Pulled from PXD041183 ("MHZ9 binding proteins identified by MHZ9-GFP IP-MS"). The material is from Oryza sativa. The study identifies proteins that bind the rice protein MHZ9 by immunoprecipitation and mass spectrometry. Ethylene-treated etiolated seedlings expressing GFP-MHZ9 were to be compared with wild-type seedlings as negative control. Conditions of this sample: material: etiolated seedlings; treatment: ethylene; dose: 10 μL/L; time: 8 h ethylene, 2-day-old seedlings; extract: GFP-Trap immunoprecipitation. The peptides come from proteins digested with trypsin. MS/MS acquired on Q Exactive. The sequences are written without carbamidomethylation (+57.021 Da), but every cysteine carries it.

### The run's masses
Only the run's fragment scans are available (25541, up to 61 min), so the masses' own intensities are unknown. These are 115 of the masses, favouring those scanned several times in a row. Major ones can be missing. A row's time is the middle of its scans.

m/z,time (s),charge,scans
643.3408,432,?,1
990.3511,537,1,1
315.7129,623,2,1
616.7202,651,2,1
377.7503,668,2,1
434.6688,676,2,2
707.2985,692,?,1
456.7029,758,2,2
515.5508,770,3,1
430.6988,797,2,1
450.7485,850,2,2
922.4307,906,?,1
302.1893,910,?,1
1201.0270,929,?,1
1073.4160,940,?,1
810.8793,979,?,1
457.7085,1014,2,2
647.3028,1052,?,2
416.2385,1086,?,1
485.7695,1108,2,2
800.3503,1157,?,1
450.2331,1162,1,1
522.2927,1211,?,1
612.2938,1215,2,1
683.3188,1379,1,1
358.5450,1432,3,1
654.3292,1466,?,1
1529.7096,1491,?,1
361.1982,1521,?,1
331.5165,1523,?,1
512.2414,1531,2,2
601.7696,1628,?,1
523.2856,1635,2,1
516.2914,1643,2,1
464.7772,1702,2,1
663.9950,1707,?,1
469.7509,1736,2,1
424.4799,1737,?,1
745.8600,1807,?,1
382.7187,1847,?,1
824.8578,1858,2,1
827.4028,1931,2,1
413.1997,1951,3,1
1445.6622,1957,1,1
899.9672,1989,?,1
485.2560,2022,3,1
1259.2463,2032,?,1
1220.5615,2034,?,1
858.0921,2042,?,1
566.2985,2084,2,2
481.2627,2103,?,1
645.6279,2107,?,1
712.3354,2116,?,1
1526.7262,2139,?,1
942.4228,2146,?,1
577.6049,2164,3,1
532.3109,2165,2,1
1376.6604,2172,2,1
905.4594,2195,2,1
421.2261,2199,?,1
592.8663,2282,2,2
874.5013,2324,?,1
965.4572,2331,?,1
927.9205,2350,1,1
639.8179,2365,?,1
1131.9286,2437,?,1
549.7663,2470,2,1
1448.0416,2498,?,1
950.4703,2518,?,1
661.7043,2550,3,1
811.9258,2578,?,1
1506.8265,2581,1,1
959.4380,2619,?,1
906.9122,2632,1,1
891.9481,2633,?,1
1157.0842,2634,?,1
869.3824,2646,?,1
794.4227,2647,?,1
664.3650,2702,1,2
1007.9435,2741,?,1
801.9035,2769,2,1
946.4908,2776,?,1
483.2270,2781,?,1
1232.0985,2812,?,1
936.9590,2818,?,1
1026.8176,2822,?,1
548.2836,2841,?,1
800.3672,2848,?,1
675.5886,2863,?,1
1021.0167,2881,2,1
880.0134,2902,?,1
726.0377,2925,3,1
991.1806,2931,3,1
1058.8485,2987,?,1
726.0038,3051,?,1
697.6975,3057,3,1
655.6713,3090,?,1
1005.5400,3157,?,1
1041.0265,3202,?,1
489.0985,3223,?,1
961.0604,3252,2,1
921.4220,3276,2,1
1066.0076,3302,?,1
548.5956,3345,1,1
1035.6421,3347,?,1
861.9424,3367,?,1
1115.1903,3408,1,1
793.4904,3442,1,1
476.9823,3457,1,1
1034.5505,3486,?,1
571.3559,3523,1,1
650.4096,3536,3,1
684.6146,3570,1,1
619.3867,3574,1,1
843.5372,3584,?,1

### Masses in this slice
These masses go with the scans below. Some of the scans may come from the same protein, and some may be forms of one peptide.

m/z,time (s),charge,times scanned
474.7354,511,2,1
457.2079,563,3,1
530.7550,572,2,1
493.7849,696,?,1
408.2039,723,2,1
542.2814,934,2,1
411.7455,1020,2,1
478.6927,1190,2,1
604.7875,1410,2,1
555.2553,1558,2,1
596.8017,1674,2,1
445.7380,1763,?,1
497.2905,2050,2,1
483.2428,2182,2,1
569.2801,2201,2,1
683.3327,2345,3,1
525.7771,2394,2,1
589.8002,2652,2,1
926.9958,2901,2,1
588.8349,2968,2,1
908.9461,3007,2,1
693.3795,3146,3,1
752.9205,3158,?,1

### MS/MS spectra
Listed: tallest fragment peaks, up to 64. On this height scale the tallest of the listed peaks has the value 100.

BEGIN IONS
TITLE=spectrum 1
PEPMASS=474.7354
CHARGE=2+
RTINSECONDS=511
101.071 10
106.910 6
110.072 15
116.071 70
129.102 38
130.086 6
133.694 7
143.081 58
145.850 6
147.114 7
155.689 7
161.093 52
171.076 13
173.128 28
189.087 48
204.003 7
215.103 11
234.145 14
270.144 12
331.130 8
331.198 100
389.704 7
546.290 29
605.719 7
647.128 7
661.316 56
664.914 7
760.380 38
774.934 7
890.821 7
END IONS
Labelled peaks: 147.114 (y1), 234.145 (y2), 331.198 (y3), 546.290 (y5), 661.316 (y6), 760.380 (y7), 189.087 (b2), 129.102 (y1-H2O), 130.086 (y1-NH3), 171.076 (b2-H2O), 270.144 (b3-H2O), 161.093 (a2), 215.103 (int VD), 101.071 (imm(Q))
Best candidate: STVDSQPSK
Confidence: 99%

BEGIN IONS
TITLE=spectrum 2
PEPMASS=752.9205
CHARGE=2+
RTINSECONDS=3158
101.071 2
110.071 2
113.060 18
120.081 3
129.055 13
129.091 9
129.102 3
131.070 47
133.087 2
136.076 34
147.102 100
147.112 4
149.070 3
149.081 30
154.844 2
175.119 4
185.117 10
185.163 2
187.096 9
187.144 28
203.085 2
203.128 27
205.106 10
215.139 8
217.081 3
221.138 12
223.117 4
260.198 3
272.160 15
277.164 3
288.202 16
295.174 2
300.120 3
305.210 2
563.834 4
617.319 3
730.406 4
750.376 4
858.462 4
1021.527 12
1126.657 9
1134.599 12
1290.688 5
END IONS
Labelled peaks: 175.119 (y1), 288.202 (y2), 617.319 (y5), 730.406 (y6), 858.462 (y7), 1021.527 (y8), 1134.599 (y9), 1290.688 (y11), 215.139 (b2), 272.160 (b3), 187.144 (a2), 101.071 (imm(Q)), 136.076 (imm(Y))
Best candidate: TIGVLYQLVDDIR
Confidence: 99%

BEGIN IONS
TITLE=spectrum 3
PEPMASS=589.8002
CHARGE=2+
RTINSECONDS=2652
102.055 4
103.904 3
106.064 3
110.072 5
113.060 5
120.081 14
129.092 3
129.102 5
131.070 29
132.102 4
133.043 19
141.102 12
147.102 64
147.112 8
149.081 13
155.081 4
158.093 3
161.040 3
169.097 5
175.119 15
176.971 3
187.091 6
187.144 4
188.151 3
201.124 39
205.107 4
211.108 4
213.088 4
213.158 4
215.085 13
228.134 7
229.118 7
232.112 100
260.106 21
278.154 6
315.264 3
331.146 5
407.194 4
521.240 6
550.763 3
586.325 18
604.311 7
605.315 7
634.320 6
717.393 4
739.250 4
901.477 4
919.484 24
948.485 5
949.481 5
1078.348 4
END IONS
Labelled peaks: 147.112 (y1), 278.154 (y2), 407.194 (y3), 521.240 (y4), 634.320 (y5), 919.484 (y8), 260.106 (b2), 331.146 (b3), 129.102 (y1-H2O), 901.477 (y8-H2O), 133.043 (a1), 232.112 (a2), 102.055 (imm(E))
Best candidate: CVATLLNEMK
Confidence: 99%

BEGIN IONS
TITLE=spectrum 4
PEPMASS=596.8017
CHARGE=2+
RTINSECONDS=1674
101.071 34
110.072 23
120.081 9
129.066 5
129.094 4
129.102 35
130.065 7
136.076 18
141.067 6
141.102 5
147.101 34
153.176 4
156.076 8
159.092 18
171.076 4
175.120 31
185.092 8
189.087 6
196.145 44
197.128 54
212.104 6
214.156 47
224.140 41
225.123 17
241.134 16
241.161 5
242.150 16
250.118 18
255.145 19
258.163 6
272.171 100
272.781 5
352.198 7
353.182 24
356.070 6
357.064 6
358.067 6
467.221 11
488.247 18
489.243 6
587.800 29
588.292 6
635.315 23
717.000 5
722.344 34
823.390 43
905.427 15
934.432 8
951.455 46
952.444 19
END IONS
Labelled peaks: 175.120 (y1), 272.171 (y2), 488.247 (y4), 635.315 (y5), 722.344 (y6), 823.390 (y7), 951.455 (y8), 242.150 (b2), 255.145 (y2-NH3), 934.432 (y8-NH3), 467.221 (y8-H2O++), 224.140 (b2-H2O), 225.123 (b2-NH3), 352.198 (b3-H2O), 353.182 (b3-NH3), 101.071 (a1), 214.156 (a2), 587.800 (parent-H2O++), 588.292 (parent-NH3++), 171.076 (int TS-H2O), 189.087 (int TS), 120.081 (imm(F))
Best candidate: QLQTSFSEPR
Confidence: 99%

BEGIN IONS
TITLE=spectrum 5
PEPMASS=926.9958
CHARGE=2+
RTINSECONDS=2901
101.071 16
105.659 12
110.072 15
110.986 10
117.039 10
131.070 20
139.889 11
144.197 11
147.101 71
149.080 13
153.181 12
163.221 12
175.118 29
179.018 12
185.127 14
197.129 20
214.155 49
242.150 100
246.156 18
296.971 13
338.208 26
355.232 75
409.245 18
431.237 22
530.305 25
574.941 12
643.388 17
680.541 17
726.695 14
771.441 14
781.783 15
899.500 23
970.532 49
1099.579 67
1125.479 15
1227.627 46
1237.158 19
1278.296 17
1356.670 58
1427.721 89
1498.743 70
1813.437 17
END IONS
Labelled peaks: 175.118 (y1), 246.156 (y2), 431.237 (y4), 530.305 (y5), 643.388 (y6), 771.441 (y7), 899.500 (y8), 970.532 (y9), 1099.579 (y10), 1227.627 (y11), 1356.670 (y12), 1427.721 (y13), 1498.743 (y14), 242.150 (b2), 355.232 (b3), 338.208 (b3-NH3), 409.245 (b4-NH3), 101.071 (a1), 214.155 (a2), 185.127 (int LA)
Best candidate: QLLAAEQEAQQIVNAAR
Confidence: 99%

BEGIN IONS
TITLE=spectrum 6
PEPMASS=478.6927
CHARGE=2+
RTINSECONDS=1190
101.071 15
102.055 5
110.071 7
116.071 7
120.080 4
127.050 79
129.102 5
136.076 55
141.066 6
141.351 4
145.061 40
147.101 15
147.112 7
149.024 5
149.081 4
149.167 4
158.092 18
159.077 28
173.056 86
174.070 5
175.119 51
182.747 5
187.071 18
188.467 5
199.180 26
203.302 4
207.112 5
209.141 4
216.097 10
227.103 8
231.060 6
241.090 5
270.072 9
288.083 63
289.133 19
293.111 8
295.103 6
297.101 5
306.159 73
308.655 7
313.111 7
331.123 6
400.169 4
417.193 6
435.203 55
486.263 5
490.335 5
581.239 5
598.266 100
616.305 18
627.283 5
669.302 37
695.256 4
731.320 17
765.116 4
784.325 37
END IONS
Labelled peaks: 175.119 (y1), 306.159 (y2), 435.203 (y3), 598.266 (y4), 669.302 (y5), 784.325 (y6), 173.056 (b2), 288.083 (b3), 158.092 (y1-NH3), 289.133 (y2-NH3), 417.193 (y3-H2O), 581.239 (y4-NH3), 270.072 (b3-H2O), 145.061 (a2), 159.077 (int DA-CO), 187.071 (int DA), 231.060 (int DD), 293.111 (int YE), 102.055 (imm(E)), 136.076 (imm(Y))
Best candidate: GDDAYEMR
Confidence: 99%

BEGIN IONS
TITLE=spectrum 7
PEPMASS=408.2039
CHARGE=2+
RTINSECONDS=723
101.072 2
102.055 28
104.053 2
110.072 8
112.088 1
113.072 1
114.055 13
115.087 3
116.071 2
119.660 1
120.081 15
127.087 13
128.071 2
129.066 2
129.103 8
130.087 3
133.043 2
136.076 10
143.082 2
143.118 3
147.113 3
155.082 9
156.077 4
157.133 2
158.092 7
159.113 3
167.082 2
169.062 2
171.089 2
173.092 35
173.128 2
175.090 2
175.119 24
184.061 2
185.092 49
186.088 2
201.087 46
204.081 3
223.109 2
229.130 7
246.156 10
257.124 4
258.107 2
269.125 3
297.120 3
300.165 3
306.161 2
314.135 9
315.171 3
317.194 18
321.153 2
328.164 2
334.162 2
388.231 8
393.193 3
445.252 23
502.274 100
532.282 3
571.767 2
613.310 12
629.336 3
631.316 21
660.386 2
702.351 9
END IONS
Labelled peaks: 175.119 (y1), 246.156 (y2), 317.194 (y3), 388.231 (y4), 445.252 (y5), 502.274 (y6), 631.316 (y7), 702.351 (y8), 114.055 (b1), 185.092 (b2), 314.135 (b3), 158.092 (y1-NH3), 229.130 (y2-NH3), 300.165 (y3-NH3), 613.310 (y7-H2O), 167.082 (b2-H2O), 101.072 (int GA-CO), 115.087 (int AA-CO), 129.066 (int GA), 143.082 (int AA), 173.092 (int AE-CO), 186.088 (int GGA), 201.087 (int AE), 257.124 (int GGAA), 258.107 (int AEG), 102.055 (imm(E)), 112.088 (imm(R-NH3))
Best candidate: (ac)-AAEGGAAAR
Confidence: 99%

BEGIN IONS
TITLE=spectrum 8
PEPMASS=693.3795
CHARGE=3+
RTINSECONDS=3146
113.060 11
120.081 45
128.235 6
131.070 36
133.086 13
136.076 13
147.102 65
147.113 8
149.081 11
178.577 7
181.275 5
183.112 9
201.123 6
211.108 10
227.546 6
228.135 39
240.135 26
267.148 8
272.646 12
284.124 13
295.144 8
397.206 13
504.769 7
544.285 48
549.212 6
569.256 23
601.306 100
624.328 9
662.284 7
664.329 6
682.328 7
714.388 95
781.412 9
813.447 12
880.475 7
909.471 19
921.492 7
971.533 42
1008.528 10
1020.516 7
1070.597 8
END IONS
Labelled peaks: 544.285 (y5), 272.646 (y5++), 601.306 (y6), 714.388 (y7), 813.447 (y8), 971.533 (y10), 1070.597 (y11), 228.135 (b2), 624.328 (b6), 909.471 (b9), 1008.528 (b10), 211.108 (b2-NH3), 664.329 (b7-NH3), 183.112 (int TV-H2O), 201.123 (int TV), 284.124 (int PGE), 397.206 (int PGEI), 569.256 (int PGEIGD)
Best candidate: INPGEIGDIVVGTVLGPGSQR
Confidence: 90%

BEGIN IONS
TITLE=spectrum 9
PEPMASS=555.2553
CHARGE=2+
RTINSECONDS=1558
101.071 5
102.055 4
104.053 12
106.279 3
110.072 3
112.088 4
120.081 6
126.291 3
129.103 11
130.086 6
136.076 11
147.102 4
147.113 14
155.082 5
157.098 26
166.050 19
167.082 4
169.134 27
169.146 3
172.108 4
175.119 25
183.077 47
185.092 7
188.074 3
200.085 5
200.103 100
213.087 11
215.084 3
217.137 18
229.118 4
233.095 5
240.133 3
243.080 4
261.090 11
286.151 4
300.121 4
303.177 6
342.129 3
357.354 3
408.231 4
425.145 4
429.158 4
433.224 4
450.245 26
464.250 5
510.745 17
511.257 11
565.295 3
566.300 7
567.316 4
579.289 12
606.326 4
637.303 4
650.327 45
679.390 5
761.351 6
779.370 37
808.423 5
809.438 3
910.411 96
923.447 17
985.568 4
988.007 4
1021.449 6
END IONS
Labelled peaks: 175.119 (y1), 303.177 (y2), 450.245 (y3), 579.289 (y4), 650.327 (y5), 779.370 (y6), 910.411 (y7), 200.103 (b2), 286.151 (y2-NH3), 433.224 (y3-NH3), 761.351 (y6-H2O), 1021.449 (y8-NH3), 183.077 (b2-NH3), 172.108 (a2), 233.095 (int ME-CO), 243.080 (int ME-H2O), 261.090 (int ME), 101.071 (imm(Q)), 102.055 (imm(E)), 104.053 (imm(M)), 112.088 (imm(R-NH3)), 120.081 (imm(F))
Best candidate: AQMEAEFQR
Confidence: 99%

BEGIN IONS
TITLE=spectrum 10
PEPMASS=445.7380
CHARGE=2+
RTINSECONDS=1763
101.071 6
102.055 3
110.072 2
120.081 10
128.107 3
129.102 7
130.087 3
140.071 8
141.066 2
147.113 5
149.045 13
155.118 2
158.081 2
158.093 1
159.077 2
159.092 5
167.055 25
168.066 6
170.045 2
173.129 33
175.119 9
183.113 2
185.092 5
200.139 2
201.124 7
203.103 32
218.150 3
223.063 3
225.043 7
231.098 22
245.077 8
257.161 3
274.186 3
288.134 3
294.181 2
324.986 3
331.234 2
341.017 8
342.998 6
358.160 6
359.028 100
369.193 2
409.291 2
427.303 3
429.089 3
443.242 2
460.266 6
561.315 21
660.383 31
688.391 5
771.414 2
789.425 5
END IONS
Labelled peaks: 175.119 (y1), 274.186 (y2), 460.266 (y3), 561.315 (y4), 660.383 (y5), 789.425 (y6), 231.098 (b2), 158.093 (y1-NH3), 257.161 (y2-NH3), 443.242 (y3-NH3), 771.414 (y6-H2O), 203.103 (a2), 102.055 (imm(E)), 159.092 (imm(W))
Best candidate: TEVTWVR
Confidence: 99%

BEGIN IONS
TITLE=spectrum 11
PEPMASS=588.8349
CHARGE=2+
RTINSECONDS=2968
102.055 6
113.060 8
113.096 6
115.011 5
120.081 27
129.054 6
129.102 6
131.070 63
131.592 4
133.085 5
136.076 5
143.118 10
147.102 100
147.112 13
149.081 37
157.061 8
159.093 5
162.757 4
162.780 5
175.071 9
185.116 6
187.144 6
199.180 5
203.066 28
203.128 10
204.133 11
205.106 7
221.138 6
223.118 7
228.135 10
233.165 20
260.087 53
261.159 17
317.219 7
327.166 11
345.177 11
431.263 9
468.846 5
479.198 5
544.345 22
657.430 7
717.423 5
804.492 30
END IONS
Labelled peaks: 147.112 (y1), 204.133 (y2), 317.219 (y3), 431.263 (y4), 544.345 (y5), 657.430 (y6), 804.492 (y7), 203.066 (b2), 260.087 (b3), 129.102 (y1-H2O), 175.071 (a2), 120.081 (imm(F))
Best candidate: SDGIFIINLGK
Confidence: 99%

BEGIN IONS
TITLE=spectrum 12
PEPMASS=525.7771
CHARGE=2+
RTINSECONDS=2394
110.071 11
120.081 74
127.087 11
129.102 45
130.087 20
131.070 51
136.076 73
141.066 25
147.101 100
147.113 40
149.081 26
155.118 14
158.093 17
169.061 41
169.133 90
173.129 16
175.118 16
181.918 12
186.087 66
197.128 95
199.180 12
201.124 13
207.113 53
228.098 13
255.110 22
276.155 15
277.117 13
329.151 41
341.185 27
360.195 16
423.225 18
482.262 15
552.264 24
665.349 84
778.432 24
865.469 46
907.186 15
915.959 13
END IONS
Labelled peaks: 147.113 (y1), 276.155 (y2), 423.225 (y3), 552.264 (y4), 665.349 (y5), 778.432 (y6), 865.469 (y7), 186.087 (b2), 129.102 (y1-H2O), 130.087 (y1-NH3), 169.061 (b2-NH3), 255.110 (b3-H2O), 482.262 (b5-NH3), 158.093 (a2), 120.081 (imm(F))
Best candidate: ANSLLEFEK
Confidence: 99%

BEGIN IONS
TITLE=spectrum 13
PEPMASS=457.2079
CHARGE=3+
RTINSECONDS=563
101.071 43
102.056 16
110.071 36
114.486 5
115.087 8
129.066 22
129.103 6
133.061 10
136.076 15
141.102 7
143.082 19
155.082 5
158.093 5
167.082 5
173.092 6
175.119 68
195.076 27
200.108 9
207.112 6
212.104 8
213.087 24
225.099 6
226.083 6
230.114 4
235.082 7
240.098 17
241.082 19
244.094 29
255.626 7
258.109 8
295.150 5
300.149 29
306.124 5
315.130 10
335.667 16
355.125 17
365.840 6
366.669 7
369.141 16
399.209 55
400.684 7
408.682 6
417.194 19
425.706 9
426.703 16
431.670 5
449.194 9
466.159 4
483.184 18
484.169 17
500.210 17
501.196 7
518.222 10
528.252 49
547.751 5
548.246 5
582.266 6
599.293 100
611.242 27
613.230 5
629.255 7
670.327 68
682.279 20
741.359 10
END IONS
Labelled peaks: 175.119 (y1), 399.209 (y3), 200.108 (y3++), 528.252 (y4), 599.293 (y5), 300.149 (y5++), 670.327 (y6), 335.667 (y6++), 741.359 (y7), 258.109 (b2), 501.196 (b4), 629.255 (b5), 158.093 (y1-NH3), 295.150 (y2-NH3), 255.626 (y4-H2O++), 582.266 (y5-NH3), 426.703 (y8-NH3++), 547.751 (y10-H2O++), 548.246 (y10-NH3++), 240.098 (b2-H2O), 241.082 (b2-NH3), 369.141 (b3-NH3), 483.184 (b4-H2O), 484.169 (b4-NH3), 611.242 (b5-H2O), 682.279 (b6-H2O), 101.071 (a1), 230.114 (a2), 115.087 (int AA-CO), 143.082 (int AA), 225.099 (int SH), 244.094 (int QD), 315.130 (int DQA), 102.056 (imm(E)), 110.071 (imm(H))
Best candidate: QEQDQAAAESHR
Confidence: 99%

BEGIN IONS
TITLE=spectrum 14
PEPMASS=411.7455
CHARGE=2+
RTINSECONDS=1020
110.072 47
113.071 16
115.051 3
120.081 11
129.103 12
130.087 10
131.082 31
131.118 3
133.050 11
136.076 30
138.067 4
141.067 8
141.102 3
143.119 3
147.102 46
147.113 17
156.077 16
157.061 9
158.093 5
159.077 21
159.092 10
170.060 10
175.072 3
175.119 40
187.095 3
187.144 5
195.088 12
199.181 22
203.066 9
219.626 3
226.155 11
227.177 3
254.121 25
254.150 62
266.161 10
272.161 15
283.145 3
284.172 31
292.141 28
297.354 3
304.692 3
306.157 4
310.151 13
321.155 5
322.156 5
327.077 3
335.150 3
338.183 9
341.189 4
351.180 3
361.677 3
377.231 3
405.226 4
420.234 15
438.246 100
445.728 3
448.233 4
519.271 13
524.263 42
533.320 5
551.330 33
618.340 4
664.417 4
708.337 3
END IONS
Labelled peaks: 147.113 (y1), 284.172 (y2), 341.189 (y3), 438.246 (y4), 219.626 (y4++), 551.330 (y5), 664.417 (y6), 159.077 (b2), 272.161 (b3), 129.103 (y1-H2O), 130.087 (y1-NH3), 266.161 (y2-H2O), 420.234 (y4-H2O), 141.067 (b2-H2O), 254.150 (b3-H2O), 131.082 (a2), 195.088 (int GH), 199.181 (int IL-CO), 227.177 (int IL), 292.141 (int PGH), 405.226 (int LPGH), 110.072 (imm(H))
Best candidate: GTILPGHK
Confidence: 99%

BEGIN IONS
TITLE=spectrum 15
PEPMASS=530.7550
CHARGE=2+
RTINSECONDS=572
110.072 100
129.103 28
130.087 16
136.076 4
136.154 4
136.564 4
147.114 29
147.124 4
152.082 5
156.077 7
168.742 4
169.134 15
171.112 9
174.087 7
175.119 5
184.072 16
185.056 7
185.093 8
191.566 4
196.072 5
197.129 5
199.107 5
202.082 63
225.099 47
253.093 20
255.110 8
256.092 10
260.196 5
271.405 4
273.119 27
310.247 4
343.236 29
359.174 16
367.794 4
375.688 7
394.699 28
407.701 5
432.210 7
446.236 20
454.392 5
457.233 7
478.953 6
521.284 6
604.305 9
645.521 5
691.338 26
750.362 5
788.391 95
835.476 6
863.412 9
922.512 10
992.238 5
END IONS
Labelled peaks: 175.119 (y1), 446.236 (y4), 604.305 (y6), 691.338 (y7), 788.391 (y8), 394.699 (y8++), 202.082 (b2), 273.119 (b3), 184.072 (b2-H2O), 185.056 (b2-NH3), 255.110 (b3-H2O), 256.092 (b3-NH3), 174.087 (a2), 185.093 (int PS)
Best candidate: NSAPSSAPSSR
Confidence: 99%

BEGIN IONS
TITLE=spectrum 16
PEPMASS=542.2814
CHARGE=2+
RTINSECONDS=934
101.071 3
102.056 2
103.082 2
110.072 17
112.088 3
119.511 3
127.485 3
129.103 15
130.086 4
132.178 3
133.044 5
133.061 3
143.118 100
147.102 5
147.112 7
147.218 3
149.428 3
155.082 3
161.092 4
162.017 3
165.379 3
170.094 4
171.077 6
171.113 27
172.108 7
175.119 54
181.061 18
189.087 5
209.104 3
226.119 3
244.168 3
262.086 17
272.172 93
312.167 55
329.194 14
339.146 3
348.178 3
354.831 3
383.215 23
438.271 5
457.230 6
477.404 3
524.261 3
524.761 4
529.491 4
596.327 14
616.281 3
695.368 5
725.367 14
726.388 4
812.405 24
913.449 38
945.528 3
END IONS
Labelled peaks: 175.119 (y1), 383.215 (y3), 596.327 (y5), 725.367 (y6), 812.405 (y7), 913.449 (y8), 457.230 (y8++), 171.113 (b2), 143.118 (a2), 244.168 (a3), 161.092 (int TS-CO), 171.077 (int TS-H2O), 189.087 (int TS), 209.104 (int AH), 102.056 (imm(E)), 110.072 (imm(H)), 112.088 (imm(R-NH3))
Best candidate: GITSENVAHR
Confidence: 99%

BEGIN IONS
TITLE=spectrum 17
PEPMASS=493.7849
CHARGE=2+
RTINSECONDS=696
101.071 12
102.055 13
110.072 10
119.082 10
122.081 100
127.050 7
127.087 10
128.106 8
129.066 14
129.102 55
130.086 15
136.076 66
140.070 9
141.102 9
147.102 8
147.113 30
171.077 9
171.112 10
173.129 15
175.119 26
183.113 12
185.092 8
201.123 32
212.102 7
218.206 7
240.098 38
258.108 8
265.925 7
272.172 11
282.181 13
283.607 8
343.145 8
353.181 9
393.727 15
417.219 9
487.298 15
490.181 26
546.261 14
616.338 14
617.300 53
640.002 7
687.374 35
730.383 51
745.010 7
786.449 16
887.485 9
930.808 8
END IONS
Labelled peaks: 175.119 (y1), 272.172 (y2), 487.298 (y4), 616.338 (y5), 687.374 (y6), 786.449 (y7), 393.727 (y7++), 887.485 (y8), 201.123 (b2), 183.113 (b2-H2O), 282.181 (b3-H2O), 173.129 (a2), 102.055 (imm(E))
Best candidate: VTVAESKPR
Confidence: 99%

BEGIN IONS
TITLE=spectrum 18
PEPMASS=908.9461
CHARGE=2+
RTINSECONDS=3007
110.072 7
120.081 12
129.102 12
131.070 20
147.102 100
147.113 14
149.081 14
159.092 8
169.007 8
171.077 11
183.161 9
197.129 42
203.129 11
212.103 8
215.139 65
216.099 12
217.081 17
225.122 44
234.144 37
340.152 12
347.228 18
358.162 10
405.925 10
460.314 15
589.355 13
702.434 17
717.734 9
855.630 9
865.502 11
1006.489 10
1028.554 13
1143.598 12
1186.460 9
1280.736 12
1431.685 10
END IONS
Labelled peaks: 147.113 (y1), 234.144 (y2), 347.228 (y3), 460.314 (y4), 589.355 (y5), 702.434 (y6), 865.502 (y7), 1028.554 (y8), 1143.598 (y9), 358.162 (b3), 129.102 (y1-H2O), 225.122 (b2-H2O), 340.152 (b3-H2O), 215.139 (a2), 216.099 (int TN), 217.081 (int DT)
Best candidate: ELDTNTDYYLELLSK
Confidence: 99%

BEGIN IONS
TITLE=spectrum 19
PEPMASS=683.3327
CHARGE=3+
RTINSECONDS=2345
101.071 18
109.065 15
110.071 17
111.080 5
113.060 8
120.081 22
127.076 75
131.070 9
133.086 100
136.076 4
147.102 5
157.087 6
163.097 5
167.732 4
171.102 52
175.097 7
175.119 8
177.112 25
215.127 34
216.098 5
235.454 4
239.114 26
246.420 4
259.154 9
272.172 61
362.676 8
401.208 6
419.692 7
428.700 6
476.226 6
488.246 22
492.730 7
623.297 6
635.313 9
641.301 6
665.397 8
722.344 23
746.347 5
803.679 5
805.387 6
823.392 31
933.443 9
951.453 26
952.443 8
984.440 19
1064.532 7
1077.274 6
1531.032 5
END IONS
Against scan 4, the neutral mass is about 855.39 Da heavier. Shared peaks include scan 4's y1, y2, y4, y5, y6, y7 and y8.
Labelled peaks: 175.119 (y1), 272.172 (y2), 401.208 (y3), 488.246 (y4), 635.313 (y5), 722.344 (y6), 823.392 (y7), 951.453 (y8), 476.226 (y8++), 1064.532 (y9), 239.114 (b2), 641.301 (b6), 428.700 (b8++), 984.440 (b9), 492.730 (b9++), 805.387 (y7-H2O), 933.443 (y8-H2O), 623.297 (b6-H2O), 362.676 (b7-H2O++), 419.692 (b8-H2O++), 216.098 (int TN), 101.071 (imm(Q)), 110.071 (imm(H)), 120.081 (imm(F))
Best candidate: HTPGTFTNQLQTSFSEPR
Confidence: 99%

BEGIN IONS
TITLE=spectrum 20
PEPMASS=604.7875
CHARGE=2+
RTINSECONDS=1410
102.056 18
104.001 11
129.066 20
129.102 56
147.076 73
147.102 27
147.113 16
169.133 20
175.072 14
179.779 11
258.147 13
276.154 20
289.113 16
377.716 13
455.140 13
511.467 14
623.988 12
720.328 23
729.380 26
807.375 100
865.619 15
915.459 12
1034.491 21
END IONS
Labelled peaks: 147.113 (y1), 276.154 (y2), 720.328 (y6), 807.375 (y7), 1034.491 (y10), 175.072 (b2), 289.113 (b4), 129.102 (y1-H2O), 258.147 (y2-H2O), 147.076 (a2), 102.056 (imm(E))
Best candidate: SSGGLSESDIEK
Confidence: 99%

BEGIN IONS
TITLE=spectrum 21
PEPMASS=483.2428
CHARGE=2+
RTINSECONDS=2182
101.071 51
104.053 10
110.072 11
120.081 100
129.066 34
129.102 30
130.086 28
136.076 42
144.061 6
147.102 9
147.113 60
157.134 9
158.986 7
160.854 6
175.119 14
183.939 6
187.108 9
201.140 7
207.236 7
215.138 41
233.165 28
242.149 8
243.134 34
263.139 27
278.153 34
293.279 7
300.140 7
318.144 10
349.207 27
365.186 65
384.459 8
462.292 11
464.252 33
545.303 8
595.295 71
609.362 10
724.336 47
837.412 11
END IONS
Labelled peaks: 147.113 (y1), 278.153 (y2), 365.186 (y3), 464.252 (y4), 595.295 (y5), 724.336 (y6), 837.412 (y7), 129.066 (b2), 242.149 (b3), 129.102 (y1-H2O), 130.086 (y1-NH3), 101.071 (a2), 187.108 (int VS), 215.138 (int LE-CO), 243.134 (int LE), 104.053 (imm(M))
Best candidate: GALEMVSMK
Confidence: 99%

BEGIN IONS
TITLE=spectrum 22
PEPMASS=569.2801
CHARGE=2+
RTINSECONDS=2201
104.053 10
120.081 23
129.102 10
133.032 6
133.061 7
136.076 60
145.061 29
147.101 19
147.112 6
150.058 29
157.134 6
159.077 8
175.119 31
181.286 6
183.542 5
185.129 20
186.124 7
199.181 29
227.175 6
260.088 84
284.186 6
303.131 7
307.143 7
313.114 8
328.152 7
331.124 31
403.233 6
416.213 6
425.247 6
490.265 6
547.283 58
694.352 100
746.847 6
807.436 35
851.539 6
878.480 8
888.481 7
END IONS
Labelled peaks: 175.119 (y1), 403.233 (y3), 490.265 (y4), 547.283 (y5), 694.352 (y6), 807.436 (y7), 878.480 (y8), 145.061 (b2), 260.088 (b3), 331.124 (b4), 313.114 (b4-H2O), 303.131 (a4), 157.134 (int AL-CO), 185.129 (int AL), 120.081 (imm(F))
Best candidate: SGDALFGSVER
Confidence: 99%

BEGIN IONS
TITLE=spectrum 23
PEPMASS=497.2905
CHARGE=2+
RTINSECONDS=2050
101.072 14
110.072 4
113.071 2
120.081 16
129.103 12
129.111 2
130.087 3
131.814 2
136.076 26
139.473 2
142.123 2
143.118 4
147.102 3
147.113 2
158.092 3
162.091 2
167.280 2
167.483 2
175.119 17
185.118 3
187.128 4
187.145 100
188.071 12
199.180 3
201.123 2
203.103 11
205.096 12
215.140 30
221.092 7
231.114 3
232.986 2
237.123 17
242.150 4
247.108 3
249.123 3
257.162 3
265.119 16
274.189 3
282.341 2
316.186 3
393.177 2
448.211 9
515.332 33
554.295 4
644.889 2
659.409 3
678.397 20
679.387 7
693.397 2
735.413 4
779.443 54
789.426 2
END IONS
Labelled peaks: 175.119 (y1), 274.189 (y2), 515.332 (y5), 678.397 (y6), 779.443 (y7), 215.140 (b2), 316.186 (b3), 158.092 (y1-NH3), 257.162 (y2-NH3), 187.145 (a2), 221.092 (int YG), 237.123 (int TY-CO), 242.150 (int GAI), 247.108 (int TY-H2O), 265.119 (int TY), 393.177 (int TYGA), 136.076 (imm(Y))
Best candidate: TLTYGAIVR
Confidence: 98%

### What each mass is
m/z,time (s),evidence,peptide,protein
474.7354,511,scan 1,STVDSQPSK,Os05g0480600 protein (Q75GL8)
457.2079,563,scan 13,QEQDQAAAESHR,acetyl-CoA C-acyltransferase (Q84P96)
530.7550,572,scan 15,NSAPSSAPSSR,Os05g0480600 protein (Q75GL8)
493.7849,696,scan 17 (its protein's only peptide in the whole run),VTVAESKPR,"29 kDa ribonucleoprotein A, chloroplast (A3BMH9) (rests on one peptide)"
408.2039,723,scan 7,(ac)-AAEGGAAAR,Small ribosomal subunit protein uS2 (Q8H3I3)
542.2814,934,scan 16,GITSENVAHR,acetyl-CoA C-acyltransferase (Q84P96)
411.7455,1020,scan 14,GTILPGHK,Small ribosomal subunit protein uS2 (Q8H3I3)
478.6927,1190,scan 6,GDDAYEMR,Trafficking protein particle complex subunit (B9F8X1)
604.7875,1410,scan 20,SSGGLSESDIEK,Os09g0491772 protein (A0A0P0XPB1)
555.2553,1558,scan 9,AQMEAEFQR,V-type proton ATPase subunit G (A3AX36)
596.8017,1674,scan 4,QLQTSFSEPR,Small ribosomal subunit protein uS2 (Q8H3I3)
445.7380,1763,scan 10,TEVTWVR,Trafficking protein particle complex subunit (B9F8X1)
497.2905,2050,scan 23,TLTYGAIVR,Trafficking protein particle complex subunit (B9F8X1)
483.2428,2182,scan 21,GALEMVSMK,Trafficking protein particle complex subunit (B9F8X1)
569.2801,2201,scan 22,SGDALFGSVER,Trafficking protein particle complex subunit (B9F8X1)
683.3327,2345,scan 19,HTPGTFTNQLQTSFSEPR,Small ribosomal subunit protein uS2 (Q8H3I3)
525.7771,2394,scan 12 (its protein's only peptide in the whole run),ANSLLEFEK,Os01g0803200 (rests on one peptide)
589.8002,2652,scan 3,CVATLLNEMK,acetyl-CoA C-acyltransferase (Q84P96)
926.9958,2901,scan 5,QLLAAEQEAQQIVNAAR,V-type proton ATPase subunit G (A3AX36)
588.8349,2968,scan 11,SDGIFIINLGK,a variant or close relative of Small ribosomal subunit protein uS2 (Q8H3I3)
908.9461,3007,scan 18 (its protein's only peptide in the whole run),ELDTNTDYYLELLSK,ATP-dependent Clp protease proteolytic subunit (A0A0P0WRR2) (rests on one peptide)
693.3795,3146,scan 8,INPGEIGDIVVGTVLGPGSQR,acetyl-CoA C-acyltransferase (Q84P96)
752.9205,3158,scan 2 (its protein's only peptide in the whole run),TIGVLYQLVDDIR,Os02g0668100 protein (Q0DYU0) (rests on one peptide)

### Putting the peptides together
- Scans 1 and 15: 2 peptides of Os05g0480600 protein (Os05g0480600, Q75GL8). These scans cover residues 304-314 and 414-422 of its 590 residues.
- Scans 3, 8, 13 and 16: 4 peptides of acetyl-CoA C-acyltransferase (Os02g0817700, Q84P96). These scans cover residues 89-109, 194-203, 209-220 and 399-408 of its 448 residues.
- Scans 4, 7, 11, 14 and 19: 5 peptides of Small ribosomal subunit protein uS2 (Os07g0616600, Q8H3I3) or of its close relatives.
- Scans 5 and 9: 2 peptides of V-type proton ATPase subunit G (Os04g0601700, A3AX36). These scans cover residues 12-28 and 51-59 of its 110 residues.
- Scans 6, 10, 21, 22 and 23: 5 peptides of Trafficking protein particle complex subunit (P0524G08.123, B9F8X1). These scans cover residues 9-19, 26-34, 143-158 and 163-170 of its 187 residues.